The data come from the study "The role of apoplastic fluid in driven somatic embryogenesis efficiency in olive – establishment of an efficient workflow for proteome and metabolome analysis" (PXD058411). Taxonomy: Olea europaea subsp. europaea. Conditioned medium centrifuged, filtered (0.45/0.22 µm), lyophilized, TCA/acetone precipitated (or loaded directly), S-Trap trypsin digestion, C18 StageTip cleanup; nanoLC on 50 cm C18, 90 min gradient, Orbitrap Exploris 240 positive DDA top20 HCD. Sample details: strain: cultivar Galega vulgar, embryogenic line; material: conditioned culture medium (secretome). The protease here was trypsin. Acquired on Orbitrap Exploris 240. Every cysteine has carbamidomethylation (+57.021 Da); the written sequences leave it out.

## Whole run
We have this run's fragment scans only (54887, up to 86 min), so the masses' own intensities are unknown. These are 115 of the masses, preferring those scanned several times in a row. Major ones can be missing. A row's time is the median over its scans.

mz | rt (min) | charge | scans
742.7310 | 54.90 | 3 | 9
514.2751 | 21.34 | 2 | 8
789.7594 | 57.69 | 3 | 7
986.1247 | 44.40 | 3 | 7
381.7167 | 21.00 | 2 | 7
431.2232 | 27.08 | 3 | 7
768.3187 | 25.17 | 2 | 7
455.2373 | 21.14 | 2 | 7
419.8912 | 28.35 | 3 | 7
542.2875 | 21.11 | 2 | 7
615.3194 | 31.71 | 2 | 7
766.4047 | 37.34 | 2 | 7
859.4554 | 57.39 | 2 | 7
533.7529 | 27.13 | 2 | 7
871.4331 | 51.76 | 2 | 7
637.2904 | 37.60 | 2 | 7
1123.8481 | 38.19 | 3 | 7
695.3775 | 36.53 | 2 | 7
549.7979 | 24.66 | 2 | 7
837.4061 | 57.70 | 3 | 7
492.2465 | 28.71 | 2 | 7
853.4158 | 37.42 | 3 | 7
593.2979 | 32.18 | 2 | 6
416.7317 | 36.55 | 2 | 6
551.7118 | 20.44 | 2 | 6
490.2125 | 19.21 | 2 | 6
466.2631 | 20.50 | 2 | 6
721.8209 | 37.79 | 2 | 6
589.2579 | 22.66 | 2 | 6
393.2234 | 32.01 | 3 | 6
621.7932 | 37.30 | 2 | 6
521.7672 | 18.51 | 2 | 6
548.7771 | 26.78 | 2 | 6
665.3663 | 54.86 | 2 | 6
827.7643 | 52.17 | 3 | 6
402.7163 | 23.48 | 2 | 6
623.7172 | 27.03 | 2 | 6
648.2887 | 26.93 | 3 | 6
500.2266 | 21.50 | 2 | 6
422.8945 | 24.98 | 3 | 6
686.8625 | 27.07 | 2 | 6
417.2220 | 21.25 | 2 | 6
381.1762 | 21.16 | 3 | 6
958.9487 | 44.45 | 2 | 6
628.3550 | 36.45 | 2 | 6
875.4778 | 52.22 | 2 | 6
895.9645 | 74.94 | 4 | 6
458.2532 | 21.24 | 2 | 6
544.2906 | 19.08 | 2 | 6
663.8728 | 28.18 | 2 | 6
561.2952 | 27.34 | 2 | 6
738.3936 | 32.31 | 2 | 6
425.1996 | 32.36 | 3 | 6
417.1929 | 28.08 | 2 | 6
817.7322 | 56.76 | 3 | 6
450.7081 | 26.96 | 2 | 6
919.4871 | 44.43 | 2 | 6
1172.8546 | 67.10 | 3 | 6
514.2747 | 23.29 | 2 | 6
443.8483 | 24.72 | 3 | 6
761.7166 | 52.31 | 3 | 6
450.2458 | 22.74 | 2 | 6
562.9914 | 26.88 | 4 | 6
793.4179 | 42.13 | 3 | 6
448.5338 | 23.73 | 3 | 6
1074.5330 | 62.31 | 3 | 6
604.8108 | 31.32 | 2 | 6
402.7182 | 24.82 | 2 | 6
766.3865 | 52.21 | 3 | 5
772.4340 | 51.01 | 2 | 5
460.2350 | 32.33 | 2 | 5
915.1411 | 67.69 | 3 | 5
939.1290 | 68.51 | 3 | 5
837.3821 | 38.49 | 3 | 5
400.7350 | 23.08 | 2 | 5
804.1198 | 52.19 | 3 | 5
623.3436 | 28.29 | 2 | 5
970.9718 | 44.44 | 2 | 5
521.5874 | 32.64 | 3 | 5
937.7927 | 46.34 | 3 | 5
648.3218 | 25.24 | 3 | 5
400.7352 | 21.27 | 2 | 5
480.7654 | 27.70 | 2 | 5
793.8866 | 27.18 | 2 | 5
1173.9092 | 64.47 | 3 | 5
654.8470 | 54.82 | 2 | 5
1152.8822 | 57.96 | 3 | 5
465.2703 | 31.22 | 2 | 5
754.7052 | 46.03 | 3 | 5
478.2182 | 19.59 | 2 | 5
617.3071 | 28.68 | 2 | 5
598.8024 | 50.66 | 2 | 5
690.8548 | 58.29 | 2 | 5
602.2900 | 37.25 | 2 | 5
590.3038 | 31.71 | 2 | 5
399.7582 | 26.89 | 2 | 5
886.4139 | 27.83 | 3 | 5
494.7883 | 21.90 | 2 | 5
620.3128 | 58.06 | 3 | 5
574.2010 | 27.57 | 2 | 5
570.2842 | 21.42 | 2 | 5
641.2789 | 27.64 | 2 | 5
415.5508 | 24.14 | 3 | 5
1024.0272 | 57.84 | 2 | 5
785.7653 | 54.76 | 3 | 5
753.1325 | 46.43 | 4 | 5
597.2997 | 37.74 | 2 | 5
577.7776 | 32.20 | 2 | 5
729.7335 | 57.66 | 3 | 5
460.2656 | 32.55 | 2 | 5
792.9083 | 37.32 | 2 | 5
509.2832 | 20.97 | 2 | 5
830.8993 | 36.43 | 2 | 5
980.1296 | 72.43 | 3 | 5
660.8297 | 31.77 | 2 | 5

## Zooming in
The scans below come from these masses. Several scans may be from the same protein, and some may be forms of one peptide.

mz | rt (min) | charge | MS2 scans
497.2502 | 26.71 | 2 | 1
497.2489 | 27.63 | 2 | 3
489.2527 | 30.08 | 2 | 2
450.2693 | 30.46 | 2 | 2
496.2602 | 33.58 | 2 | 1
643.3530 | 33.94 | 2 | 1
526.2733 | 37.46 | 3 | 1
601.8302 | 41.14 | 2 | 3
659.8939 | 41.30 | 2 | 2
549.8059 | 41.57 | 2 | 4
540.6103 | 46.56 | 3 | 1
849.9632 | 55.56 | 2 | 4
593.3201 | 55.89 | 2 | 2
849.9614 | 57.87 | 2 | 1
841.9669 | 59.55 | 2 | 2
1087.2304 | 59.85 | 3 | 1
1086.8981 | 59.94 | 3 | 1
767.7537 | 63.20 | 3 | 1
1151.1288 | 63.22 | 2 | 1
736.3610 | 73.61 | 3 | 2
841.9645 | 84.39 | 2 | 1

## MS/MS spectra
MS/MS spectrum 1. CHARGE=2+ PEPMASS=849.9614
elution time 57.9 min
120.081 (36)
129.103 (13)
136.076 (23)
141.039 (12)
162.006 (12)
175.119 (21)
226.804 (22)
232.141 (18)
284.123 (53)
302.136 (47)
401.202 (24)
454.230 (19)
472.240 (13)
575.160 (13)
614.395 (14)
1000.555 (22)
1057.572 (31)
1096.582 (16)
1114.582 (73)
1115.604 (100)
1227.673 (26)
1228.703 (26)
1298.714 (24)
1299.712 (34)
Suggested sequence: DSVVALGGPSWSVVLGR (confidence 99%)
Source protein: a variant or close relative of peroxidase (OLEA9_A024386, A0A8S0U1J7)
Marked peaks:
120.081 (36) = ?
129.103 (13) = ?
136.076 (23) = ?
141.039 (12) = ?
162.006 (12) = ?
175.119 (21) = y1
226.804 (22) = ?
232.141 (18) = y2
284.123 (53) = b3-H2O
302.136 (47) = b3
401.202 (24) = b4
454.230 (19) = b5-H2O
472.240 (13) = b5
575.160 (13) = ?
614.395 (14) = ?
1000.555 (22) = y9
1057.572 (31) = y10
1096.582 (16) = y11-H2O
1114.582 (73) = y11
1115.604 (100) = ?
1227.673 (26) = y12
1228.703 (26) = ?
1298.714 (24) = y13
1299.712 (34) = y13 13C

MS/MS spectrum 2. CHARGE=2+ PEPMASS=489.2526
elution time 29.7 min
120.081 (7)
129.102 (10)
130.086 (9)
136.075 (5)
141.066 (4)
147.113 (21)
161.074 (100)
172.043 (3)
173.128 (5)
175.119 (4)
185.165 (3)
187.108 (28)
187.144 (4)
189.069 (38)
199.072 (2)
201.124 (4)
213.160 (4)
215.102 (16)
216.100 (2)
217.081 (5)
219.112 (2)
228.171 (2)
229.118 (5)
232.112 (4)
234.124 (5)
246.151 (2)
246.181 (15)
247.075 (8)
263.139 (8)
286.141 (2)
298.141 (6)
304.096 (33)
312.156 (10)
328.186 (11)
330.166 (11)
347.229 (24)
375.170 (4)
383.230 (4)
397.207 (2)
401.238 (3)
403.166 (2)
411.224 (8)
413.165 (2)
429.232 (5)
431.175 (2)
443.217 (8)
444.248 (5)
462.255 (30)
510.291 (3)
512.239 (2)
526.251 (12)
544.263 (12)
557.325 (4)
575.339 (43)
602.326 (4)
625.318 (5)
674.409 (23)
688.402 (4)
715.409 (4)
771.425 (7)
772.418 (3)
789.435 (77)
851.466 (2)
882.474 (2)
Suggested sequence: GMDVIDTVK (confidence 99%)
Source protein: peroxidase (OLEA9_A024386, A0A8S0U1J7)
Marked peaks:
120.081 (7) = ?
129.102 (10) = y1-H2O
130.086 (9) = y1-NH3
136.075 (5) = ?
141.066 (4) = ?
147.113 (21) = y1
161.074 (100) = a2
172.043 (3) = ?
173.128 (5) = internal TV-CO
175.119 (4) = ?
185.165 (3) = internal VI-CO
187.108 (28) = internal DV-CO
187.144 (4) = ?
189.069 (38) = b2
199.072 (2) = internal DT-H2O
201.124 (4) = internal TV
213.160 (4) = internal VI
215.102 (16) = internal DV
216.100 (2) = ?
217.081 (5) = internal DT
219.112 (2) = ?
228.171 (2) = y2-H2O
229.118 (5) = internal ID
232.112 (4) = ?
234.124 (5) = ?
246.151 (2) = ?
246.181 (15) = y2
247.075 (8) = internal MD
263.139 (8) = ?
286.141 (2) = ?
298.141 (6) = ?
304.096 (33) = b3
312.156 (10) = internal IDT-H2O
328.186 (11) = internal DVI
330.166 (11) = internal IDT
347.229 (24) = y3
375.170 (4) = a4
383.230 (4) = ?
397.207 (2) = ?
401.238 (3) = ?
403.166 (2) = b4
411.224 (8) = ?
413.165 (2) = ?
429.232 (5) = internal VIDT
431.175 (2) = ?
443.217 (8) = internal DVID
444.248 (5) = y4-H2O
462.255 (30) = y4
510.291 (3) = ?
512.239 (2) = ?
526.251 (12) = ?
544.263 (12) = ?
557.325 (4) = y5-H2O
575.339 (43) = y5
602.326 (4) = ?
625.318 (5) = ?
674.409 (23) = y6
688.402 (4) = ?
715.409 (4) = ?
771.425 (7) = y7-H2O
772.418 (3) = ?
789.435 (77) = y7
851.466 (2) = ?
882.474 (2) = ?

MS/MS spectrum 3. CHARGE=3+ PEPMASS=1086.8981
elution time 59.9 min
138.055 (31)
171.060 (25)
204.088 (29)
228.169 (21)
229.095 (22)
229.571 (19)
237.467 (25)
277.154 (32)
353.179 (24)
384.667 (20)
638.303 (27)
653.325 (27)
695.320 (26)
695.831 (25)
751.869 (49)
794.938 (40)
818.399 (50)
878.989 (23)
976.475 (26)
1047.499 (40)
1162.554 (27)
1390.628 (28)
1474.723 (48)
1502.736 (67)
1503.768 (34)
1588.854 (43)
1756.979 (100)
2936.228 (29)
Suggested sequence: RDSTSASLSAANNNIPAPTLNLNGLISAFSNK (confidence 90%)
Source protein: peroxidase (OLEA9_A024386, A0A8S0U1J7)
Marked peaks:
138.055 (31) = ?
171.060 (25) = ?
204.088 (29) = ?
228.169 (21) = ?
229.095 (22) = internal NN
229.571 (19) = ?
237.467 (25) = ?
277.154 (32) = ?
353.179 (24) = ?
384.667 (20) = ?
638.303 (27) = b13++
653.325 (27) = y6
695.320 (26) = b14++
695.831 (25) = ?
751.869 (49) = b15++
794.938 (40) = y15++
818.399 (50) = b8
878.989 (23) = y17++
976.475 (26) = b10
1047.499 (40) = b11
1162.554 (27) = ?
1390.628 (28) = ?
1474.723 (48) = a15
1502.736 (67) = b15
1503.768 (34) = ?
1588.854 (43) = y15
1756.979 (100) = y17
2936.228 (29) = ?

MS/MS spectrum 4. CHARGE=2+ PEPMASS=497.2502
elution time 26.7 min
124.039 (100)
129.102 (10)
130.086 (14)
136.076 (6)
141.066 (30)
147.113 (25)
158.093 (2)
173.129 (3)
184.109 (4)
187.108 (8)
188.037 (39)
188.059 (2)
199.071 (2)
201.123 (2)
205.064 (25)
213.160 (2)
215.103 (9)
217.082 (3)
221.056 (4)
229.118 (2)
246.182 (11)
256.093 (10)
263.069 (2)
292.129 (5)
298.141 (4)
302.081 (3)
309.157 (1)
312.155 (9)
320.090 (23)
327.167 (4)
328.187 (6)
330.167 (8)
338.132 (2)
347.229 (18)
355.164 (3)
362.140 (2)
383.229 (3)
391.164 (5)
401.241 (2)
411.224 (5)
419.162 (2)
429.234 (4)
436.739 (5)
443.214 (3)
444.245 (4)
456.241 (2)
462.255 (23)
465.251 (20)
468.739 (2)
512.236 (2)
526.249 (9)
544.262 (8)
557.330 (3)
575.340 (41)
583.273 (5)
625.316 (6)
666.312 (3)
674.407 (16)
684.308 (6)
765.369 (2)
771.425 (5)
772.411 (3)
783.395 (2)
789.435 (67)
Against scan 2, this peptide measures about 16.00 Da heavier. Shared peaks include scan 2's y1, y2, y3, y4, y5, y6 and y7. Shifted by that mass: scan 2's b2 to 205.06, b3 to 320.09, b4 to 419.16.
Suggested sequence: GM(ox)DVIDTVK (confidence 99%)
Source protein: peroxidase (OLEA9_A024386, A0A8S0U1J7)
Marked peaks:
124.039 (100) = ?
129.102 (10) = y1-H2O
130.086 (14) = y1-NH3
136.076 (6) = ?
141.066 (30) = b2-CH4SO
147.113 (25) = y1
158.093 (2) = ?
173.129 (3) = internal TV-CO
184.109 (4) = ?
187.108 (8) = internal DV-CO
188.037 (39) = ?
188.059 (2) = ?
199.071 (2) = internal DT-H2O
201.123 (2) = internal TV
205.064 (25) = b2
213.160 (2) = internal VI
215.103 (9) = internal DV
217.082 (3) = internal DT
221.056 (4) = ?
229.118 (2) = internal ID
246.182 (11) = y2
256.093 (10) = b3-CH4SO
263.069 (2) = internal M(ox)D
292.129 (5) = ?
298.141 (4) = ?
302.081 (3) = b3-H2O
309.157 (1) = ?
312.155 (9) = internal IDT-H2O
320.090 (23) = b3
327.167 (4) = ?
328.187 (6) = internal DVI
330.167 (8) = internal IDT
338.132 (2) = ?
347.229 (18) = y3
355.164 (3) = ?
362.140 (2) = internal M(ox)DV
383.229 (3) = ?
391.164 (5) = a4
401.241 (2) = ?
411.224 (5) = ?
419.162 (2) = b4
429.234 (4) = internal VIDT
436.739 (5) = y8-CH4SO++
443.214 (3) = internal DVID
444.245 (4) = y4-H2O
456.241 (2) = ?
462.255 (23) = y4
465.251 (20) = parent-CH4SO++
468.739 (2) = y8++
512.236 (2) = ?
526.249 (9) = ?
544.262 (8) = ?
557.330 (3) = y5-H2O
575.340 (41) = y5
583.273 (5) = b6-CH4SO
625.316 (6) = ?
666.312 (3) = ?
674.407 (16) = y6
684.308 (6) = ?
765.369 (2) = ?
771.425 (5) = y7-H2O
772.411 (3) = y7-NH3
783.395 (2) = ?
789.435 (67) = y7

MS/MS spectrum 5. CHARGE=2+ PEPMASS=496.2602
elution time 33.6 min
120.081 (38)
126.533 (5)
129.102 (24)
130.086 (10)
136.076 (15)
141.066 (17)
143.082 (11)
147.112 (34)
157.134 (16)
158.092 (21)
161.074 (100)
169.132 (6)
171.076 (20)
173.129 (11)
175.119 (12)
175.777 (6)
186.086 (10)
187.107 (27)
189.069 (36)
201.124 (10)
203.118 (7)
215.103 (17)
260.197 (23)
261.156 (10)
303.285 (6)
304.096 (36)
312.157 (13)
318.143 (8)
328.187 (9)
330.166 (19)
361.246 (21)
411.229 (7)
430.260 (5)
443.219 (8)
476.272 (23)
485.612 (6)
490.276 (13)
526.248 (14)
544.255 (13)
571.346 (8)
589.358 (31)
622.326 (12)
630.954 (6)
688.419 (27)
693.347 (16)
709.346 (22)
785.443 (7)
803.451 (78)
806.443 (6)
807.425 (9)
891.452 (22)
Suggested sequence: GMDVIDTIK (confidence 99%)
Source protein: a variant or close relative of peroxidase (OLEA9_A024386, A0A8S0U1J7)
Marked peaks:
120.081 (38) = ?
126.533 (5) = ?
129.102 (24) = y1-H2O
130.086 (10) = y1-NH3
136.076 (15) = ?
141.066 (17) = ?
143.082 (11) = ?
147.112 (34) = y1
157.134 (16) = ?
158.092 (21) = ?
161.074 (100) = a2
169.132 (6) = ?
171.076 (20) = ?
173.129 (11) = ?
175.119 (12) = ?
175.777 (6) = ?
186.086 (10) = ?
187.107 (27) = internal DV-CO
189.069 (36) = b2
201.124 (10) = ?
203.118 (7) = ?
215.103 (17) = internal DV
260.197 (23) = y2
261.156 (10) = ?
303.285 (6) = ?
304.096 (36) = b3
312.157 (13) = internal IDT-H2O
318.143 (8) = ?
328.187 (9) = internal DVI
330.166 (19) = internal IDT
361.246 (21) = y3
411.229 (7) = ?
430.260 (5) = ?
443.219 (8) = ?
476.272 (23) = y4
485.612 (6) = ?
490.276 (13) = ?
526.248 (14) = ?
544.255 (13) = ?
571.346 (8) = y5-H2O
589.358 (31) = y5
622.326 (12) = ?
630.954 (6) = ?
688.419 (27) = y6
693.347 (16) = ?
709.346 (22) = ?
785.443 (7) = y7-H2O
803.451 (78) = y7
806.443 (6) = ?
807.425 (9) = ?
891.452 (22) = ?

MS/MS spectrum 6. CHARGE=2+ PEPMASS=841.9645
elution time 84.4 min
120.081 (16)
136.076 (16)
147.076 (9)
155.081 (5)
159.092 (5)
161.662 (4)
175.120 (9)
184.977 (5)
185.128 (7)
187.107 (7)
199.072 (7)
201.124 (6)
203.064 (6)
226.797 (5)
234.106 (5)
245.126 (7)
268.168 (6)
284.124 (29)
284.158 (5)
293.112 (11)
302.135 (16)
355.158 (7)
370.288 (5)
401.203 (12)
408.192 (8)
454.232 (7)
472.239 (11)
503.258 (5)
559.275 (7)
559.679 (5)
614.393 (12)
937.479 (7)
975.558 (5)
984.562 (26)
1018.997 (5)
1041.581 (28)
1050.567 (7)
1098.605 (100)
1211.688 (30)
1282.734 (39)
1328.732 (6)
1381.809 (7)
Suggested sequence: DSVVALGGPSWAVVLGR (confidence 99%)
Source protein: peroxidase (OLEA9_A024386, A0A8S0U1J7)
Marked peaks:
120.081 (16) = ?
136.076 (16) = ?
147.076 (9) = ?
155.081 (5) = internal GP
159.092 (5) = immonium W
161.662 (4) = ?
175.120 (9) = y1
184.977 (5) = ?
185.128 (7) = internal AL
187.107 (7) = internal SV
199.072 (7) = ?
201.124 (6) = ?
203.064 (6) = b2
226.797 (5) = ?
234.106 (5) = ?
245.126 (7) = ?
268.168 (6) = ?
284.124 (29) = b3-H2O
284.158 (5) = ?
293.112 (11) = ?
302.135 (16) = b3
355.158 (7) = ?
370.288 (5) = ?
401.203 (12) = b4
408.192 (8) = ?
454.232 (7) = b5-H2O
472.239 (11) = b5
503.258 (5) = ?
559.275 (7) = ?
559.679 (5) = ?
614.393 (12) = y6
937.479 (7) = ?
975.558 (5) = ?
984.562 (26) = y9
1018.997 (5) = ?
1041.581 (28) = y10
1050.567 (7) = ?
1098.605 (100) = y11
1211.688 (30) = y12
1282.734 (39) = y13
1328.732 (6) = ?
1381.809 (7) = y14

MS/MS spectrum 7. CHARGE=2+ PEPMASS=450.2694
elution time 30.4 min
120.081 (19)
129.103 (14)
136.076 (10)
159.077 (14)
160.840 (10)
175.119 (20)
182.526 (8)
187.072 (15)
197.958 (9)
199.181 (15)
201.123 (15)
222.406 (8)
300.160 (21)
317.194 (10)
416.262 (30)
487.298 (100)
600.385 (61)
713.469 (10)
Suggested sequence: ADILAVAAR (confidence 99%)
Source protein: peroxidase (OLEA9_A024386, A0A8S0U1J7)
Marked peaks:
120.081 (19) = ?
129.103 (14) = ?
136.076 (10) = ?
159.077 (14) = a2
160.840 (10) = ?
175.119 (20) = y1
182.526 (8) = ?
187.072 (15) = b2
197.958 (9) = ?
199.181 (15) = ?
201.123 (15) = ?
222.406 (8) = ?
300.160 (21) = b3
317.194 (10) = y3
416.262 (30) = y4
487.298 (100) = y5
600.385 (61) = y6
713.469 (10) = y7

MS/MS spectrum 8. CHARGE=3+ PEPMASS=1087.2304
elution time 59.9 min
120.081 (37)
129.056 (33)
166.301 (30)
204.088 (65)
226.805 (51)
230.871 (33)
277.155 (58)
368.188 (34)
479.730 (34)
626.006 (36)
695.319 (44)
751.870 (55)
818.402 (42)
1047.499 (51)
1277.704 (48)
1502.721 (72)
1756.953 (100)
Suggested sequence: RDSTSASLSAANNNIPAPTLNLNGLISAFSNK picked at isotope +1 (confidence 60%)
Source protein: peroxidase (OLEA9_A024386, A0A8S0U1J7), if the peptide is right
Marked peaks:
120.081 (37) = immonium F
129.056 (33) = ?
166.301 (30) = ?
204.088 (65) = ?
226.805 (51) = ?
230.871 (33) = ?
277.155 (58) = ?
368.188 (34) = ?
479.730 (34) = b10-H2O++
626.006 (36) = ?
695.319 (44) = b14++
751.870 (55) = b15++
818.402 (42) = b8
1047.499 (51) = b11
1277.704 (48) = y12
1502.721 (72) = b15
1756.953 (100) = y17

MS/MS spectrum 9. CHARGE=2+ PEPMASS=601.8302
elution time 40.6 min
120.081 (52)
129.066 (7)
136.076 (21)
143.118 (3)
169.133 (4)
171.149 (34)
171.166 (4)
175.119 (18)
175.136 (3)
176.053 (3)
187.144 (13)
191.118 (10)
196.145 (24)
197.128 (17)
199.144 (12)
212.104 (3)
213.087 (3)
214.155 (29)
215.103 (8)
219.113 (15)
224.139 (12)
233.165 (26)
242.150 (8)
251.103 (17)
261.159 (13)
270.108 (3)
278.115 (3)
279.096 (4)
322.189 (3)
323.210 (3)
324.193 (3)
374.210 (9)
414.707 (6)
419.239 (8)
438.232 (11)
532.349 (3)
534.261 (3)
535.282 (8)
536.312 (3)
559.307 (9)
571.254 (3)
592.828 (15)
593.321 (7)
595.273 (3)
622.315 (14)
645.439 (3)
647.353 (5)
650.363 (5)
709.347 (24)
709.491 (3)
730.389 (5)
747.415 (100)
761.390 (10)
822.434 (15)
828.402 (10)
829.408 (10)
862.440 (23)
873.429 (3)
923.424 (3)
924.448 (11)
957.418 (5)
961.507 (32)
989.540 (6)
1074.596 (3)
Suggested sequence: QIVDPNTLFR (confidence 99%)
Source protein: glucan endo-1,3-beta-D-glucosidase (OLEA9_A044787, A0A8S0P6Z0)
Marked peaks:
120.081 (52) = immonium F
129.066 (7) = ?
136.076 (21) = ?
143.118 (3) = ?
169.133 (4) = ?
171.149 (34) = ?
171.166 (4) = ?
175.119 (18) = y1
175.136 (3) = ?
176.053 (3) = ?
187.144 (13) = ?
191.118 (10) = ?
196.145 (24) = ?
197.128 (17) = ?
199.144 (12) = ?
212.104 (3) = internal PN
213.087 (3) = internal DP
214.155 (29) = a2
215.103 (8) = internal VD
219.113 (15) = ?
224.139 (12) = b2-H2O
233.165 (26) = internal LF-CO
242.150 (8) = b2
251.103 (17) = ?
261.159 (13) = internal LF
270.108 (3) = ?
278.115 (3) = ?
279.096 (4) = ?
322.189 (3) = y2
323.210 (3) = b3-H2O
324.193 (3) = b3-NH3
374.210 (9) = y6++
414.707 (6) = ?
419.239 (8) = ?
438.232 (11) = b4-H2O
532.349 (3) = ?
534.261 (3) = ?
535.282 (8) = b5-H2O
536.312 (3) = y4
559.307 (9) = ?
571.254 (3) = ?
592.828 (15) = parent-H2O++
593.321 (7) = parent-NH3++
595.273 (3) = ?
622.315 (14) = ?
645.439 (3) = ?
647.353 (5) = ?
650.363 (5) = y5
709.347 (24) = ?
709.491 (3) = ?
730.389 (5) = y6-NH3
747.415 (100) = y6
761.390 (10) = ?
822.434 (15) = ?
828.402 (10) = ?
829.408 (10) = ?
862.440 (23) = y7
873.429 (3) = ?
923.424 (3) = ?
924.448 (11) = ?
957.418 (5) = ?
961.507 (32) = y8
989.540 (6) = ?
1074.596 (3) = y9

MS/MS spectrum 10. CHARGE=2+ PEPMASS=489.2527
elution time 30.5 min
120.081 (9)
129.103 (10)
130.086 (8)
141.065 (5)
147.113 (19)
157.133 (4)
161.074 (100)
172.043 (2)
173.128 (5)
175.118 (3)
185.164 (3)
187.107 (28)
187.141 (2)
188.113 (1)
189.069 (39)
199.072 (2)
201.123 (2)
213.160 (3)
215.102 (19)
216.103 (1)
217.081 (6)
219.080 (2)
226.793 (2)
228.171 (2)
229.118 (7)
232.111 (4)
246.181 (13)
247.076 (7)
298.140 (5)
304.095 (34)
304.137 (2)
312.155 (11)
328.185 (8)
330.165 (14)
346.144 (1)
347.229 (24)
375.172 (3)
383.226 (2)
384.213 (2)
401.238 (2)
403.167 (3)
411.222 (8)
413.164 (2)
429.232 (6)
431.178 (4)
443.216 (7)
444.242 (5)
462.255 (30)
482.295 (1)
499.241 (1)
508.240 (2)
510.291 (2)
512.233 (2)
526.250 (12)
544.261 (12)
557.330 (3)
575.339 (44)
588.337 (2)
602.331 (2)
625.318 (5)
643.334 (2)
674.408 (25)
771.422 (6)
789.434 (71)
Same precursor as scan 2. Recurring here: scan 2's b4, y1, y2, y3, y4, y5, y6 and y7.
Suggested sequence: GMDVIDTVK (confidence 99%)
Source protein: peroxidase (OLEA9_A024386, A0A8S0U1J7)
Marked peaks:
120.081 (9) = ?
129.103 (10) = y1-H2O
130.086 (8) = y1-NH3
141.065 (5) = ?
147.113 (19) = y1
157.133 (4) = ?
161.074 (100) = a2
172.043 (2) = ?
173.128 (5) = internal TV-CO
175.118 (3) = ?
185.164 (3) = internal VI-CO
187.107 (28) = internal DV-CO
187.141 (2) = ?
188.113 (1) = internal DV-CO 13C
189.069 (39) = b2
199.072 (2) = internal DT-H2O
201.123 (2) = internal TV
213.160 (3) = internal VI
215.102 (19) = internal DV
216.103 (1) = ?
217.081 (6) = internal DT
219.080 (2) = internal MD-CO
226.793 (2) = ?
228.171 (2) = y2-H2O
229.118 (7) = internal ID
232.111 (4) = ?
246.181 (13) = y2
247.076 (7) = internal MD
298.140 (5) = ?
304.095 (34) = b3
304.137 (2) = ?
312.155 (11) = internal IDT-H2O
328.185 (8) = internal DVI
330.165 (14) = internal IDT
346.144 (1) = internal MDV
347.229 (24) = y3
375.172 (3) = ?
383.226 (2) = ?
384.213 (2) = ?
401.238 (2) = ?
403.167 (3) = b4
411.222 (8) = ?
413.164 (2) = ?
429.232 (6) = internal VIDT
431.178 (4) = ?
443.216 (7) = internal DVID
444.242 (5) = y4-H2O
462.255 (30) = y4
482.295 (1) = ?
499.241 (1) = ?
508.240 (2) = ?
510.291 (2) = ?
512.233 (2) = ?
526.250 (12) = ?
544.261 (12) = ?
557.330 (3) = y5-H2O
575.339 (44) = y5
588.337 (2) = ?
602.331 (2) = ?
625.318 (5) = ?
643.334 (2) = ?
674.408 (25) = y6
771.422 (6) = y7-H2O
789.434 (71) = y7

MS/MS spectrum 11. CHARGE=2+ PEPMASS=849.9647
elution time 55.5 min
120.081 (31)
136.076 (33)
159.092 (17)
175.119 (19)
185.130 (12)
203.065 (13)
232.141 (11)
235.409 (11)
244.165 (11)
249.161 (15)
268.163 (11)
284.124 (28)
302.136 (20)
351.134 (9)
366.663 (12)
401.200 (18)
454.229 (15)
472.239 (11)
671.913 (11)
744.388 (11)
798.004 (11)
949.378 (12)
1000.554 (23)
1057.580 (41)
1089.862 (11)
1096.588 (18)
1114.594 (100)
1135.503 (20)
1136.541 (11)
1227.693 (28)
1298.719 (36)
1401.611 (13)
Same precursor as scan 1, but 2 min earlier. The peaks in common include that scan's b5, y1, y2, y9, y10, y11, y12 and y13.
Suggested sequence: DSVVALGGPSWSVVLGR (confidence 99%)
Source protein: a variant or close relative of peroxidase (OLEA9_A024386, A0A8S0U1J7)
Marked peaks:
120.081 (31) = ?
136.076 (33) = ?
159.092 (17) = immonium W
175.119 (19) = y1
185.130 (12) = internal AL
203.065 (13) = b2
232.141 (11) = y2
235.409 (11) = ?
244.165 (11) = ?
249.161 (15) = ?
268.163 (11) = ?
284.124 (28) = b3-H2O
302.136 (20) = b3
351.134 (9) = ?
366.663 (12) = ?
401.200 (18) = b4
454.229 (15) = b5-H2O
472.239 (11) = b5
671.913 (11) = ?
744.388 (11) = ?
798.004 (11) = ?
949.378 (12) = ?
1000.554 (23) = y9
1057.580 (41) = y10
1089.862 (11) = ?
1096.588 (18) = y11-H2O
1114.594 (100) = y11
1135.503 (20) = ?
1136.541 (11) = ?
1227.693 (28) = y12
1298.719 (36) = y13
1401.611 (13) = ?

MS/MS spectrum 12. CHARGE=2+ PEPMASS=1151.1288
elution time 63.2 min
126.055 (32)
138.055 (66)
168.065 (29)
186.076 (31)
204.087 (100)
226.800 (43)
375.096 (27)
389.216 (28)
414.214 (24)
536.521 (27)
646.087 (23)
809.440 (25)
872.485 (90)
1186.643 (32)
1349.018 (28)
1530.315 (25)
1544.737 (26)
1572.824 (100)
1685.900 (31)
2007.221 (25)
Suggested sequence: AFIGINIGTDISNLPSATDIIR (confidence 60%)
Source protein: glucan endo-1,3-beta-D-glucosidase (OLEA9_A044787, A0A8S0P6Z0), if the peptide is right
Marked peaks:
126.055 (32) = ?
138.055 (66) = ?
168.065 (29) = ?
186.076 (31) = ?
204.087 (100) = ?
226.800 (43) = ?
375.096 (27) = ?
389.216 (28) = b4
414.214 (24) = ?
536.521 (27) = ?
646.087 (23) = ?
809.440 (25) = ?
872.485 (90) = y8
1186.643 (32) = y11
1349.018 (28) = ?
1530.315 (25) = ?
1544.737 (26) = ?
1572.824 (100) = y15
1685.900 (31) = y16
2007.221 (25) = ?

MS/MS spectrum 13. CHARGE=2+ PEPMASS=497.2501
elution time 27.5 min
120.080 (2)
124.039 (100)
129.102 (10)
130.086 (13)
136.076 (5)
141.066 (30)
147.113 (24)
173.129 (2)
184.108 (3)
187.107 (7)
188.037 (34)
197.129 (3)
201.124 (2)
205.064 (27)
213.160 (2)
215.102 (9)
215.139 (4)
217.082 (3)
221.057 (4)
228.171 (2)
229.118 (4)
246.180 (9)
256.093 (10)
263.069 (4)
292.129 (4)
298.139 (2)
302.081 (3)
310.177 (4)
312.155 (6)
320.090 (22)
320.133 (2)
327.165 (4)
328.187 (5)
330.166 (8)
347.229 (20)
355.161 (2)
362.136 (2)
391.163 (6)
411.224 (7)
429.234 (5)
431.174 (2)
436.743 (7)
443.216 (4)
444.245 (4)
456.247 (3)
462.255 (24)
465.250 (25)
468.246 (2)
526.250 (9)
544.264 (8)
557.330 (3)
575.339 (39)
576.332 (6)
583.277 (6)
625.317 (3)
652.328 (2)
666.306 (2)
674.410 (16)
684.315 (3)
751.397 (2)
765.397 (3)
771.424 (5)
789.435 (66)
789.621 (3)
Same precursor as scan 4. The peaks in common include that scan's b3, y1, y2, y3, y4, y5, y6 and y7.
Suggested sequence: GM(ox)DVIDTVK (confidence 99%)
Source protein: peroxidase (OLEA9_A024386, A0A8S0U1J7)
Marked peaks:
120.080 (2) = ?
124.039 (100) = ?
129.102 (10) = y1-H2O
130.086 (13) = y1-NH3
136.076 (5) = ?
141.066 (30) = b2-CH4SO
147.113 (24) = y1
173.129 (2) = internal TV-CO
184.108 (3) = ?
187.107 (7) = internal DV-CO
188.037 (34) = ?
197.129 (3) = ?
201.124 (2) = internal TV
205.064 (27) = b2
213.160 (2) = internal VI
215.102 (9) = internal DV
215.139 (4) = ?
217.082 (3) = internal DT
221.057 (4) = ?
228.171 (2) = y2-H2O
229.118 (4) = internal ID
246.180 (9) = y2
256.093 (10) = b3-CH4SO
263.069 (4) = internal M(ox)D
292.129 (4) = ?
298.139 (2) = ?
302.081 (3) = b3-H2O
310.177 (4) = ?
312.155 (6) = internal IDT-H2O
320.090 (22) = b3
320.133 (2) = ?
327.165 (4) = ?
328.187 (5) = internal DVI
330.166 (8) = internal IDT
347.229 (20) = y3
355.161 (2) = b4-CH4SO
362.136 (2) = internal M(ox)DV
391.163 (6) = ?
411.224 (7) = ?
429.234 (5) = internal VIDT
431.174 (2) = ?
436.743 (7) = ?
443.216 (4) = internal DVID
444.245 (4) = y4-H2O
456.247 (3) = ?
462.255 (24) = y4
465.250 (25) = parent-CH4SO++
468.246 (2) = b5-CH4SO
526.250 (9) = ?
544.264 (8) = ?
557.330 (3) = y5-H2O
575.339 (39) = y5
576.332 (6) = ?
583.277 (6) = ?
625.317 (3) = ?
652.328 (2) = ?
666.306 (2) = ?
674.410 (16) = y6
684.315 (3) = b7-CH4SO
751.397 (2) = ?
765.397 (3) = ?
771.424 (5) = y7-H2O
789.435 (66) = y7
789.621 (3) = ?

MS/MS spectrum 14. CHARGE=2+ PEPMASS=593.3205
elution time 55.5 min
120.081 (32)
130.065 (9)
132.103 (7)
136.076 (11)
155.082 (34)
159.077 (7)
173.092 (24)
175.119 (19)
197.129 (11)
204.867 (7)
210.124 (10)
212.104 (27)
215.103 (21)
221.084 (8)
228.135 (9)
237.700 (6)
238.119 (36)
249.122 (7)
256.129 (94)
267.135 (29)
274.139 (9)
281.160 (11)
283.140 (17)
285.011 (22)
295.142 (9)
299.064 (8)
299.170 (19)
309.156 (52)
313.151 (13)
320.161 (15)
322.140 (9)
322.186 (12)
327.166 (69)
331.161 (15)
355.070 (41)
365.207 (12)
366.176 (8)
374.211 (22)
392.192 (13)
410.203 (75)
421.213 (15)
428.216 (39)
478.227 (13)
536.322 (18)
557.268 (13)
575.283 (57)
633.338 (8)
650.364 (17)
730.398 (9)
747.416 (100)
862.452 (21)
Against scan 9, the neutral mass is about 17.02 Da lighter. Recurring here: that scan's y1, y2, y4, y5, y6, y6++ and y7.
Suggested sequence: (pyro)-QIVDPNTLFR (confidence 99%)
Source protein: glucan endo-1,3-beta-D-glucosidase (OLEA9_A044787, A0A8S0P6Z0)
Marked peaks:
120.081 (32) = immonium F
130.065 (9) = ?
132.103 (7) = ?
136.076 (11) = ?
155.082 (34) = ?
159.077 (7) = ?
173.092 (24) = ?
175.119 (19) = y1
197.129 (11) = a2
204.867 (7) = ?
210.124 (10) = ?
212.104 (27) = ?
215.103 (21) = ?
221.084 (8) = ?
228.135 (9) = ?
237.700 (6) = ?
238.119 (36) = ?
249.122 (7) = ?
256.129 (94) = ?
267.135 (29) = ?
274.139 (9) = ?
281.160 (11) = ?
283.140 (17) = ?
285.011 (22) = ?
295.142 (9) = internal PNT-H2O
299.064 (8) = ?
299.170 (19) = ?
309.156 (52) = ?
313.151 (13) = internal PNT
320.161 (15) = ?
322.140 (9) = ?
322.186 (12) = y2
327.166 (69) = ?
331.161 (15) = ?
355.070 (41) = ?
365.207 (12) = y6-H2O++
366.176 (8) = ?
374.211 (22) = y6++
392.192 (13) = ?
410.203 (75) = ?
421.213 (15) = b4-H2O
428.216 (39) = ?
478.227 (13) = ?
536.322 (18) = y4
557.268 (13) = ?
575.283 (57) = ?
633.338 (8) = y5-NH3
650.364 (17) = y5
730.398 (9) = y6-NH3
747.416 (100) = y6
862.452 (21) = y7

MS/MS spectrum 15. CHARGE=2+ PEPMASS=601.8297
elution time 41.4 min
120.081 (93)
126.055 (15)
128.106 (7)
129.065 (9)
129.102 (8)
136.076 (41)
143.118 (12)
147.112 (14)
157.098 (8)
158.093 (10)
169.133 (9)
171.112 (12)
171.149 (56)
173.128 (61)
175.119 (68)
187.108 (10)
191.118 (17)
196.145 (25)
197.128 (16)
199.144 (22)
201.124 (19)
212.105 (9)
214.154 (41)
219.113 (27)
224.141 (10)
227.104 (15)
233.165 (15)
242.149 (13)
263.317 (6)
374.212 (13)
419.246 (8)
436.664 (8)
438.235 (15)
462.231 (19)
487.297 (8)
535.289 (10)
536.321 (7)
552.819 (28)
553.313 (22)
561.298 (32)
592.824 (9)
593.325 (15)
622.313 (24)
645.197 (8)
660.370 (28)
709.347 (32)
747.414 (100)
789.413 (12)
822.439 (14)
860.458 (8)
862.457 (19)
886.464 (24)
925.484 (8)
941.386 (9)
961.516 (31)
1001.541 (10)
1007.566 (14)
The same precursor as scan 9. The peaks in common include scan 9's b2, y1, y4, y6, y6++, y7 and y8.
Suggested sequence: QIVDPNTLFR (confidence 99%)
Source protein: glucan endo-1,3-beta-D-glucosidase (OLEA9_A044787, A0A8S0P6Z0)
Marked peaks:
120.081 (93) = immonium F
126.055 (15) = ?
128.106 (7) = ?
129.065 (9) = ?
129.102 (8) = ?
136.076 (41) = ?
143.118 (12) = ?
147.112 (14) = ?
157.098 (8) = ?
158.093 (10) = y1-NH3
169.133 (9) = ?
171.112 (12) = ?
171.149 (56) = ?
173.128 (61) = ?
175.119 (68) = y1
187.108 (10) = ?
191.118 (17) = ?
196.145 (25) = ?
197.128 (16) = ?
199.144 (22) = ?
201.124 (19) = ?
212.105 (9) = ?
214.154 (41) = a2
219.113 (27) = ?
224.141 (10) = b2-H2O
227.104 (15) = ?
233.165 (15) = ?
242.149 (13) = b2
263.317 (6) = ?
374.212 (13) = y6++
419.246 (8) = ?
436.664 (8) = ?
438.235 (15) = b4-H2O
462.231 (19) = ?
487.297 (8) = ?
535.289 (10) = b5-H2O
536.321 (7) = y4
552.819 (28) = ?
553.313 (22) = ?
561.298 (32) = ?
592.824 (9) = parent-H2O++
593.325 (15) = parent-NH3++
622.313 (24) = ?
645.197 (8) = ?
660.370 (28) = ?
709.347 (32) = ?
747.414 (100) = y6
789.413 (12) = ?
822.439 (14) = ?
860.458 (8) = ?
862.457 (19) = y7
886.464 (24) = ?
925.484 (8) = ?
941.386 (9) = ?
961.516 (31) = y8
1001.541 (10) = ?
1007.566 (14) = ?

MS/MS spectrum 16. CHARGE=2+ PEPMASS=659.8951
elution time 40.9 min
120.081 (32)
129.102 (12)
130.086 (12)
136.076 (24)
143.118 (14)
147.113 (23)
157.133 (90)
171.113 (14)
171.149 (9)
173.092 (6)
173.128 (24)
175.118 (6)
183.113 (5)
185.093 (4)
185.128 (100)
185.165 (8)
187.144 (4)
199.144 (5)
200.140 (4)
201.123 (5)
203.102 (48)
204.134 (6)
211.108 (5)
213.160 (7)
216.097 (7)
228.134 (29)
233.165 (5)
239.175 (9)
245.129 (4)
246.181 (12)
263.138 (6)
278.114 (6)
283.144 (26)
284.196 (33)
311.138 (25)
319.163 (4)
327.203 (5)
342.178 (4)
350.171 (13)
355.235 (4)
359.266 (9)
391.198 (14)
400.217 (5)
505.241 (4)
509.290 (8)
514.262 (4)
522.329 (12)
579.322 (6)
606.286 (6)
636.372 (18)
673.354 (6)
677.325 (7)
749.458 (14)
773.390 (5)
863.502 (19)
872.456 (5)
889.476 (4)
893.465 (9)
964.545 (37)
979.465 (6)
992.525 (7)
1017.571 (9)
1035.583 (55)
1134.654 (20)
Suggested sequence: ALVATNLNYLVK (confidence 99%)
Source protein: glucan endo-1,3-beta-D-glucosidase (OLEA9_A044787, A0A8S0P6Z0)
Marked peaks:
120.081 (32) = ?
129.102 (12) = y1-H2O
130.086 (12) = y1-NH3
136.076 (24) = immonium Y
143.118 (14) = internal VA-CO
147.113 (23) = y1
157.133 (90) = a2
171.113 (14) = internal VA
171.149 (9) = ?
173.092 (6) = internal AT
173.128 (24) = ?
175.118 (6) = ?
183.113 (5) = ?
185.093 (4) = ?
185.128 (100) = b2
185.165 (8) = internal LV-CO
187.144 (4) = ?
199.144 (5) = ?
200.140 (4) = internal NL-CO
201.123 (5) = ?
203.102 (48) = ?
204.134 (6) = ?
211.108 (5) = ?
213.160 (7) = internal LV
216.097 (7) = internal TN
228.134 (29) = internal NL
233.165 (5) = ?
239.175 (9) = ?
245.129 (4) = ?
246.181 (12) = y2
263.138 (6) = ?
278.114 (6) = internal NY
283.144 (26) = ?
284.196 (33) = b3
311.138 (25) = ?
319.163 (4) = ?
327.203 (5) = ?
342.178 (4) = internal NLN
350.171 (13) = ?
355.235 (4) = b4
359.266 (9) = y3
391.198 (14) = internal LNY
400.217 (5) = internal ATNL
505.241 (4) = internal NLNY
509.290 (8) = y9-H2O++
514.262 (4) = ?
522.329 (12) = y4
579.322 (6) = ?
606.286 (6) = ?
636.372 (18) = y5
673.354 (6) = ?
677.325 (7) = ?
749.458 (14) = y6
773.390 (5) = ?
863.502 (19) = y7
872.456 (5) = ?
889.476 (4) = ?
893.465 (9) = ?
964.545 (37) = y8
979.465 (6) = ?
992.525 (7) = ?
1017.571 (9) = y9-H2O
1035.583 (55) = y9
1134.654 (20) = y10

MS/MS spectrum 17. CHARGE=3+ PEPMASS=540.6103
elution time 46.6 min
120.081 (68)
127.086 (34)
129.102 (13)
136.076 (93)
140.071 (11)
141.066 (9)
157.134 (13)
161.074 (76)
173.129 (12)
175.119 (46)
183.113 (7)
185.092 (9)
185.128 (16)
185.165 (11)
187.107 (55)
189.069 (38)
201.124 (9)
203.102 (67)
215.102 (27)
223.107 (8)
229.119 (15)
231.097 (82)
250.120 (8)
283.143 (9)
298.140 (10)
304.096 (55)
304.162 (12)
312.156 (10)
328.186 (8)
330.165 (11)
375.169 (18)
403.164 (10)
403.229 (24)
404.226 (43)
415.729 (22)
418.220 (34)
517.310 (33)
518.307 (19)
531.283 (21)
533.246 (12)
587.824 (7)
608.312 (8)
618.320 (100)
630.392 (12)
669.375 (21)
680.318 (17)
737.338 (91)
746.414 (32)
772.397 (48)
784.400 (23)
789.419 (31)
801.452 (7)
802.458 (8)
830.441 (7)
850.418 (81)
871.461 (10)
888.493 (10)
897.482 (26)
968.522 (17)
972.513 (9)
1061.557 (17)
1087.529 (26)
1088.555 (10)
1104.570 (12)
Against scan 10, this peptide measures about 642.32 Da heavier. Recurring here: that scan's b2, b3 and b4. Shifted by that mass: that scan's y1 to 789.42 (y6 here), y2 to 888.49 (y7 here), y4 to 1104.57 (y9 here).
Suggested sequence: GMDVIDTVK(carb)SQVER (confidence 90%)
Source protein: peroxidase (OLEA9_A024386, A0A8S0U1J7)
Marked peaks:
120.081 (68) = ?
127.086 (34) = ?
129.102 (13) = ?
136.076 (93) = ?
140.071 (11) = ?
141.066 (9) = ?
157.134 (13) = ?
161.074 (76) = a2
173.129 (12) = ?
175.119 (46) = y1
183.113 (7) = ?
185.092 (9) = ?
185.128 (16) = ?
185.165 (11) = ?
187.107 (55) = ?
189.069 (38) = b2
201.124 (9) = ?
203.102 (67) = ?
215.102 (27) = ?
223.107 (8) = ?
229.119 (15) = ?
231.097 (82) = ?
250.120 (8) = ?
283.143 (9) = ?
298.140 (10) = ?
304.096 (55) = b3
304.162 (12) = y2
312.156 (10) = internal IDT-H2O
328.186 (8) = internal DVI
330.165 (11) = internal IDT
375.169 (18) = a4
403.164 (10) = b4
403.229 (24) = y3
404.226 (43) = ?
415.729 (22) = ?
418.220 (34) = ?
517.310 (33) = ?
518.307 (19) = ?
531.283 (21) = y4
533.246 (12) = ?
587.824 (7) = ?
608.312 (8) = ?
618.320 (100) = y5
630.392 (12) = ?
669.375 (21) = ?
680.318 (17) = ?
737.338 (91) = ?
746.414 (32) = ?
772.397 (48) = y6-NH3
784.400 (23) = ?
789.419 (31) = y6
801.452 (7) = ?
802.458 (8) = ?
830.441 (7) = ?
850.418 (81) = ?
871.461 (10) = y7-NH3
888.493 (10) = y7
897.482 (26) = ?
968.522 (17) = ?
972.513 (9) = y8-NH3
1061.557 (17) = ?
1087.529 (26) = y9-NH3
1088.555 (10) = ?
1104.570 (12) = y9

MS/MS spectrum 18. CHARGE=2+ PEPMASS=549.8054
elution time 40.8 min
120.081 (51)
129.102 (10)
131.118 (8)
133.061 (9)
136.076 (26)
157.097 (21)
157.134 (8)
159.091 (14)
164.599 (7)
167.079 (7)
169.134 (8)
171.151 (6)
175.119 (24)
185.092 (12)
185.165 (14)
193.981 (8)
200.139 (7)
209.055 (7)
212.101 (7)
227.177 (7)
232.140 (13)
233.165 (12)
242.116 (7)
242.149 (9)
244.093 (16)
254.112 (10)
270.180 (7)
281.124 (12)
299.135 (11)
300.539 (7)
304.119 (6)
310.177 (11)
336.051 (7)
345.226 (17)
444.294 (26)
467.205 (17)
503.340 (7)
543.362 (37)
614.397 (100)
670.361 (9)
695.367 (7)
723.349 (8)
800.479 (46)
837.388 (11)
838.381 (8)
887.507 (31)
Suggested sequence: GGPSWAVVLGR (confidence 99%)
Source protein: peroxidase (OLEA9_A024386, A0A8S0U1J7)
Marked peaks:
120.081 (51) = ?
129.102 (10) = ?
131.118 (8) = ?
133.061 (9) = ?
136.076 (26) = ?
157.097 (21) = internal PS-CO
157.134 (8) = ?
159.091 (14) = immonium W
164.599 (7) = ?
167.079 (7) = ?
169.134 (8) = ?
171.151 (6) = ?
175.119 (24) = y1
185.092 (12) = internal PS
185.165 (14) = ?
193.981 (8) = ?
200.139 (7) = ?
209.055 (7) = ?
212.101 (7) = b3
227.177 (7) = ?
232.140 (13) = y2
233.165 (12) = ?
242.116 (7) = internal GPS
242.149 (9) = ?
244.093 (16) = ?
254.112 (10) = ?
270.180 (7) = internal AVV
281.124 (12) = b4-H2O
299.135 (11) = b4
300.539 (7) = ?
304.119 (6) = ?
310.177 (11) = ?
336.051 (7) = ?
345.226 (17) = y3
444.294 (26) = y4
467.205 (17) = b5-H2O
503.340 (7) = ?
543.362 (37) = y5
614.397 (100) = y6
670.361 (9) = ?
695.367 (7) = ?
723.349 (8) = ?
800.479 (46) = y7
837.388 (11) = ?
838.381 (8) = ?
887.507 (31) = y8

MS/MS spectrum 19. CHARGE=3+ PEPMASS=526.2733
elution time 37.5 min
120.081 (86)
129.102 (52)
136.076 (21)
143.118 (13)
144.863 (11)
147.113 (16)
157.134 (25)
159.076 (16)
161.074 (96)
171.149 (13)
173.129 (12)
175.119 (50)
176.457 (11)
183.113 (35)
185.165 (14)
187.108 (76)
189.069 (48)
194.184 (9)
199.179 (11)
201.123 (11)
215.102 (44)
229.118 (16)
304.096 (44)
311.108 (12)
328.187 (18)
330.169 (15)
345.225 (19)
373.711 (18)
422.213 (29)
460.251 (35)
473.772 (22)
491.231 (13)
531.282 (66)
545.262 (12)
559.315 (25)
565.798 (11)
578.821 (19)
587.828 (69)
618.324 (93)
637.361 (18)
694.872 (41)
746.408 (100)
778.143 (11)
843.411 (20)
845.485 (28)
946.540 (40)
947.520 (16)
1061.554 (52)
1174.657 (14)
Compared with scan 17, the neutral mass is about 43.01 Da lighter. Recurring here: that scan's b2, b3, y1, y4 and y5. Moved by the same mass: that scan's y6 to 746.41, y7 to 845.49, y9 to 1061.55.
Suggested sequence: GMDVIDTVKSQVER (confidence 99%)
Source protein: peroxidase (OLEA9_A024386, A0A8S0U1J7)
Marked peaks:
120.081 (86) = ?
129.102 (52) = ?
136.076 (21) = ?
143.118 (13) = ?
144.863 (11) = ?
147.113 (16) = ?
157.134 (25) = ?
159.076 (16) = ?
161.074 (96) = a2
171.149 (13) = ?
173.129 (12) = internal TV-CO
175.119 (50) = y1
176.457 (11) = ?
183.113 (35) = internal TV-H2O
185.165 (14) = ?
187.108 (76) = internal DV-CO
189.069 (48) = b2
194.184 (9) = ?
199.179 (11) = ?
201.123 (11) = internal TV
215.102 (44) = internal DV
229.118 (16) = internal ID
304.096 (44) = b3
311.108 (12) = ?
328.187 (18) = internal DVI
330.169 (15) = ?
345.225 (19) = ?
373.711 (18) = y6++
422.213 (29) = ?
460.251 (35) = ?
473.772 (22) = y8++
491.231 (13) = ?
531.282 (66) = y4
545.262 (12) = ?
559.315 (25) = ?
565.798 (11) = ?
578.821 (19) = y10-H2O++
587.828 (69) = y10++
618.324 (93) = y5
637.361 (18) = y11++
694.872 (41) = y12++
746.408 (100) = y6
778.143 (11) = ?
843.411 (20) = ?
845.485 (28) = y7
946.540 (40) = y8
947.520 (16) = ?
1061.554 (52) = y9
1174.657 (14) = y10

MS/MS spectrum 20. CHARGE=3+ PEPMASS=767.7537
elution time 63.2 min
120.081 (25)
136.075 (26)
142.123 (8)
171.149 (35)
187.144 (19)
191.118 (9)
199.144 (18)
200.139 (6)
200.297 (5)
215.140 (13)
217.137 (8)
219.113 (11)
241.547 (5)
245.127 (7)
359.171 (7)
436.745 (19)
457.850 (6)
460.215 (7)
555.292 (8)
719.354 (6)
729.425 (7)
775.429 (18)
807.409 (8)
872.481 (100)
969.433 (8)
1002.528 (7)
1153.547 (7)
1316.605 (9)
Suggested sequence: AFIGINIGTDISNLPSATDIIR (confidence 60%)
Source protein: glucan endo-1,3-beta-D-glucosidase (OLEA9_A044787, A0A8S0P6Z0), if the peptide is right
Marked peaks:
120.081 (25) = immonium F
136.075 (26) = ?
142.123 (8) = ?
171.149 (35) = ?
187.144 (19) = ?
191.118 (9) = a2
199.144 (18) = ?
200.139 (6) = ?
200.297 (5) = ?
215.140 (13) = ?
217.137 (8) = ?
219.113 (11) = b2
241.547 (5) = ?
245.127 (7) = ?
359.171 (7) = ?
436.745 (19) = y8++
457.850 (6) = ?
460.215 (7) = ?
555.292 (8) = ?
719.354 (6) = ?
729.425 (7) = b7
775.429 (18) = y7
807.409 (8) = ?
872.481 (100) = y8
969.433 (8) = ?
1002.528 (7) = b10
1153.547 (7) = ?
1316.605 (9) = ?

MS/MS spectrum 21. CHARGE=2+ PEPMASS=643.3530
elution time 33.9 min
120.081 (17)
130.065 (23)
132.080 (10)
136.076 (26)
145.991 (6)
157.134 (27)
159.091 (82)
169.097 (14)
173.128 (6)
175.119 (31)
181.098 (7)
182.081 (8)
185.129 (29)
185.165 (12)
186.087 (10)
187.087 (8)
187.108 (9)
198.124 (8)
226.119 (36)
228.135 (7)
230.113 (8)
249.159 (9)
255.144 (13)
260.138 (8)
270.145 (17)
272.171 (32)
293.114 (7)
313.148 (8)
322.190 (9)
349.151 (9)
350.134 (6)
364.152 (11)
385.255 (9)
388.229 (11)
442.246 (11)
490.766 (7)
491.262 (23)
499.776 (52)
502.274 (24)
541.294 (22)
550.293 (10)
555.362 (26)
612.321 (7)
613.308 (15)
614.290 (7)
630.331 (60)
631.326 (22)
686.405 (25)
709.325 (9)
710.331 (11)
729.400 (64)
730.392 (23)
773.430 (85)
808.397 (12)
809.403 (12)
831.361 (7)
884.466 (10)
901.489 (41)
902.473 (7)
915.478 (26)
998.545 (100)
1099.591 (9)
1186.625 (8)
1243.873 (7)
Suggested sequence: VSTPQSMGLIPR (confidence 99%)
Source protein: glucan endo-1,3-beta-D-glucosidase (OLEA9_A044787, A0A8S0P6Z0)
Marked peaks:
120.081 (17) = ?
130.065 (23) = ?
132.080 (10) = ?
136.076 (26) = ?
145.991 (6) = ?
157.134 (27) = ?
159.091 (82) = ?
169.097 (14) = b2-H2O
173.128 (6) = ?
175.119 (31) = y1
181.098 (7) = ?
182.081 (8) = ?
185.129 (29) = ?
185.165 (12) = ?
186.087 (10) = ?
187.087 (8) = ?
187.108 (9) = b2
198.124 (8) = internal PQ-CO
226.119 (36) = internal PQ
228.135 (7) = ?
230.113 (8) = ?
249.159 (9) = ?
255.144 (13) = y2-NH3
260.138 (8) = ?
270.145 (17) = b3-H2O
272.171 (32) = y2
293.114 (7) = ?
313.148 (8) = internal PQS
322.190 (9) = ?
349.151 (9) = ?
350.134 (6) = ?
364.152 (11) = ?
385.255 (9) = y3
388.229 (11) = ?
442.246 (11) = y8-H2O++
490.766 (7) = y9-H2O++
491.262 (23) = y9-NH3++
499.776 (52) = y9++
502.274 (24) = ?
541.294 (22) = y10-H2O++
550.293 (10) = y10++
555.362 (26) = y5
612.321 (7) = ?
613.308 (15) = ?
614.290 (7) = ?
630.331 (60) = ?
631.326 (22) = ?
686.405 (25) = y6
709.325 (9) = ?
710.331 (11) = ?
729.400 (64) = ?
730.392 (23) = ?
773.430 (85) = y7
808.397 (12) = ?
809.403 (12) = ?
831.361 (7) = ?
884.466 (10) = y8-NH3
901.489 (41) = y8
902.473 (7) = ?
915.478 (26) = ?
998.545 (100) = y9
1099.591 (9) = y10
1186.625 (8) = y11
1243.873 (7) = ?

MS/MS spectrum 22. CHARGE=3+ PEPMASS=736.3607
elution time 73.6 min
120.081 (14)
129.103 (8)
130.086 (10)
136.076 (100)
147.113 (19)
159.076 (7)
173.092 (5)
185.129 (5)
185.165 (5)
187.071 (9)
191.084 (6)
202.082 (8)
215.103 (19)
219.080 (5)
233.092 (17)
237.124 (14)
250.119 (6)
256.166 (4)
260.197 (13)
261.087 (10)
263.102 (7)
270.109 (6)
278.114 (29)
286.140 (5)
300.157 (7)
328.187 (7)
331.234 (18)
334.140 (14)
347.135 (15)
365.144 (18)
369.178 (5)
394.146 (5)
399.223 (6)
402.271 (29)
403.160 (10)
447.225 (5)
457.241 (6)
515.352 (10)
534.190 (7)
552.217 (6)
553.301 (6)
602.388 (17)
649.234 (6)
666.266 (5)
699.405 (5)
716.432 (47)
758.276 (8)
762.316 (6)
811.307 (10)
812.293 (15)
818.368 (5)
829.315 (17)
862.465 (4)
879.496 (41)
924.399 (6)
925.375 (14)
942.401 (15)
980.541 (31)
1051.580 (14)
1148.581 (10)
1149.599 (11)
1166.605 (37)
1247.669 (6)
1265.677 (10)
Suggested sequence: YNSMFDALVDATYNSIAALK (confidence 99%)
Source protein: glucan endo-1,3-beta-D-glucosidase (OLEA9_A044787, A0A8S0P6Z0)
Marked peaks:
120.081 (14) = immonium F
129.103 (8) = y1-H2O
130.086 (10) = y1-NH3
136.076 (100) = immonium Y
147.113 (19) = y1
159.076 (7) = internal DA-CO
173.092 (5) = internal AT
185.129 (5) = internal AL
185.165 (5) = ?
187.071 (9) = internal DA
191.084 (6) = internal SM-CO
202.082 (8) = internal NS
215.103 (19) = internal VD
219.080 (5) = internal SM
233.092 (17) = ?
237.124 (14) = ?
250.119 (6) = a2
256.166 (4) = internal IAA
260.197 (13) = y2
261.087 (10) = b2-NH3
263.102 (7) = internal FD
270.109 (6) = ?
278.114 (29) = b2
286.140 (5) = internal VDA
300.157 (7) = internal DAL
328.187 (7) = internal LVD
331.234 (18) = y3
334.140 (14) = internal FDA
347.135 (15) = b3-H2O
365.144 (18) = b3
369.178 (5) = ?
394.146 (5) = internal MFD
399.223 (6) = internal DALV
402.271 (29) = y4
403.160 (10) = ?
447.225 (5) = internal FDAL
457.241 (6) = ?
515.352 (10) = y5
534.190 (7) = ?
552.217 (6) = ?
553.301 (6) = ?
602.388 (17) = y6
649.234 (6) = ?
666.266 (5) = ?
699.405 (5) = y7-NH3
716.432 (47) = y7
758.276 (8) = b6
762.316 (6) = ?
811.307 (10) = b7-H2O
812.293 (15) = b7-NH3
818.368 (5) = ?
829.315 (17) = b7
862.465 (4) = y8-NH3
879.496 (41) = y8
924.399 (6) = b8-H2O
925.375 (14) = b8-NH3
942.401 (15) = b8
980.541 (31) = y9
1051.580 (14) = y10
1148.581 (10) = ?
1149.599 (11) = ?
1166.605 (37) = y11
1247.669 (6) = y12-H2O
1265.677 (10) = y12

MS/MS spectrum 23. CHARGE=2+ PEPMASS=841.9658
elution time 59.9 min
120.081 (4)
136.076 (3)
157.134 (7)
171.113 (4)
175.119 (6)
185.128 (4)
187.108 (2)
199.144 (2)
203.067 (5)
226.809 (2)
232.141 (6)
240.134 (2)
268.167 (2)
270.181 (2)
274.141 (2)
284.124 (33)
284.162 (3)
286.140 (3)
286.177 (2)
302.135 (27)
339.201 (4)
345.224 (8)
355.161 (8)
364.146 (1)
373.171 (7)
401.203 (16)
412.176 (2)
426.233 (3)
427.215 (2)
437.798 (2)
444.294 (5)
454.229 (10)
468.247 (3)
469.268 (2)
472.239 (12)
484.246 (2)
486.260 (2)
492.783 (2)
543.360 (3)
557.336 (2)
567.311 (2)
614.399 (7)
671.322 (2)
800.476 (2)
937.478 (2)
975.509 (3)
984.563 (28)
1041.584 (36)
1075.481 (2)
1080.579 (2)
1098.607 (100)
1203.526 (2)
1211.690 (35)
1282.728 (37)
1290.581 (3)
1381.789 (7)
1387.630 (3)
The same precursor as scan 6, but 24 min earlier. Recurring here: scan 6's y1, y6, y9, y10, y11, y12, y13 and y14.
Suggested sequence: DSVVALGGPSWAVVLGR (confidence 99%)
Source protein: peroxidase (OLEA9_A024386, A0A8S0U1J7)
Marked peaks:
120.081 (4) = ?
136.076 (3) = ?
157.134 (7) = internal AL-CO
171.113 (4) = internal VA
175.119 (6) = y1
185.128 (4) = internal AL
187.108 (2) = internal SV
199.144 (2) = internal VV
203.067 (5) = b2
226.809 (2) = ?
232.141 (6) = y2
240.134 (2) = ?
268.167 (2) = internal SVV-H2O
270.181 (2) = internal VVA
274.141 (2) = a3
284.124 (33) = b3-H2O
284.162 (3) = ?
286.140 (3) = ?
286.177 (2) = internal SVV
302.135 (27) = b3
339.201 (4) = ?
345.224 (8) = y3
355.161 (8) = ?
364.146 (1) = ?
373.171 (7) = ?
401.203 (16) = b4
412.176 (2) = ?
426.233 (3) = ?
427.215 (2) = ?
437.798 (2) = ?
444.294 (5) = y4
454.229 (10) = b5-H2O
468.247 (3) = ?
469.268 (2) = ?
472.239 (12) = b5
484.246 (2) = ?
486.260 (2) = ?
492.783 (2) = y9++
543.360 (3) = y5
557.336 (2) = ?
567.311 (2) = b6-H2O
614.399 (7) = y6
671.322 (2) = ?
800.476 (2) = y7
937.478 (2) = ?
975.509 (3) = ?
984.563 (28) = y9
1041.584 (36) = y10
1075.481 (2) = ?
1080.579 (2) = ?
1098.607 (100) = y11
1203.526 (2) = ?
1211.690 (35) = y12
1282.728 (37) = y13
1290.581 (3) = ?
1381.789 (7) = y14
1387.630 (3) = ?

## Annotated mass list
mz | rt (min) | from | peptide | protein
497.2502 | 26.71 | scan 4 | GM(ox)DVIDTVK | peroxidase (A0A8S0U1J7)
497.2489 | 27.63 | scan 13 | GM(ox)DVIDTVK | peroxidase (A0A8S0U1J7)
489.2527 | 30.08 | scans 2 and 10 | GMDVIDTVK | peroxidase (A0A8S0U1J7)
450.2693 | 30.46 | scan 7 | ADILAVAAR | peroxidase (A0A8S0U1J7)
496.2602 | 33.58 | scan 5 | GMDVIDTIK | a variant or close relative of peroxidase (A0A8S0U1J7)
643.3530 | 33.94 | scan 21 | VSTPQSMGLIPR | glucan endo-1,3-beta-D-glucosidase (A0A8S0P6Z0)
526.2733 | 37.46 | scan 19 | GMDVIDTVKSQVER | peroxidase (A0A8S0U1J7)
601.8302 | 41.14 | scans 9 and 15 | QIVDPNTLFR | glucan endo-1,3-beta-D-glucosidase (A0A8S0P6Z0)
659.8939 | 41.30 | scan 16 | ALVATNLNYLVK | glucan endo-1,3-beta-D-glucosidase (A0A8S0P6Z0)
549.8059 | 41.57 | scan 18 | GGPSWAVVLGR | peroxidase (A0A8S0U1J7)
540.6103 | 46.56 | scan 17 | GMDVIDTVK(carb)SQVER | peroxidase (A0A8S0U1J7)
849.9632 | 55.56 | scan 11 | DSVVALGGPSWSVVLGR | a variant or close relative of peroxidase (A0A8S0U1J7)
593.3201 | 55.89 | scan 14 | (pyro)-QIVDPNTLFR | glucan endo-1,3-beta-D-glucosidase (A0A8S0P6Z0)
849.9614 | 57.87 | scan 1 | DSVVALGGPSWSVVLGR | a variant or close relative of peroxidase (A0A8S0U1J7)
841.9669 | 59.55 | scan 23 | DSVVALGGPSWAVVLGR | peroxidase (A0A8S0U1J7)
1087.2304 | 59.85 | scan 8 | RDSTSASLSAANNNIPAPTLNLNGLISAFSNK picked at isotope +1 (uncertain) | peroxidase (A0A8S0U1J7), if the peptide is right
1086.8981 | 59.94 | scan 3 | RDSTSASLSAANNNIPAPTLNLNGLISAFSNK | peroxidase (A0A8S0U1J7)
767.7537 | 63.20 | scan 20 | AFIGINIGTDISNLPSATDIIR (uncertain) | glucan endo-1,3-beta-D-glucosidase (A0A8S0P6Z0), if the peptide is right
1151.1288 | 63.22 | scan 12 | AFIGINIGTDISNLPSATDIIR (uncertain) | glucan endo-1,3-beta-D-glucosidase (A0A8S0P6Z0), if the peptide is right
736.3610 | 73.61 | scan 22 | YNSMFDALVDATYNSIAALK | glucan endo-1,3-beta-D-glucosidase (A0A8S0P6Z0)
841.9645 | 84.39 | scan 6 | DSVVALGGPSWAVVLGR | peroxidase (A0A8S0U1J7)

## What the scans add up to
- Scans 1, 2, 3, 4, 5, 6, 7, 10, 11, 13, 17, 18, 19 and 23: 8 peptides of peroxidase (OLEA9_A024386, A0A8S0U1J7) or of its close relatives. Scan 8 may belong here too.
- Scans 9, 14, 15, 16, 21 and 22: 4 peptides of glucan endo-1,3-beta-D-glucosidase (OLEA9_A044787, A0A8S0P6Z0). These scans cover residues 140-163 and 226-255 of its 493 residues. Scans 12 and 20 may belong here too.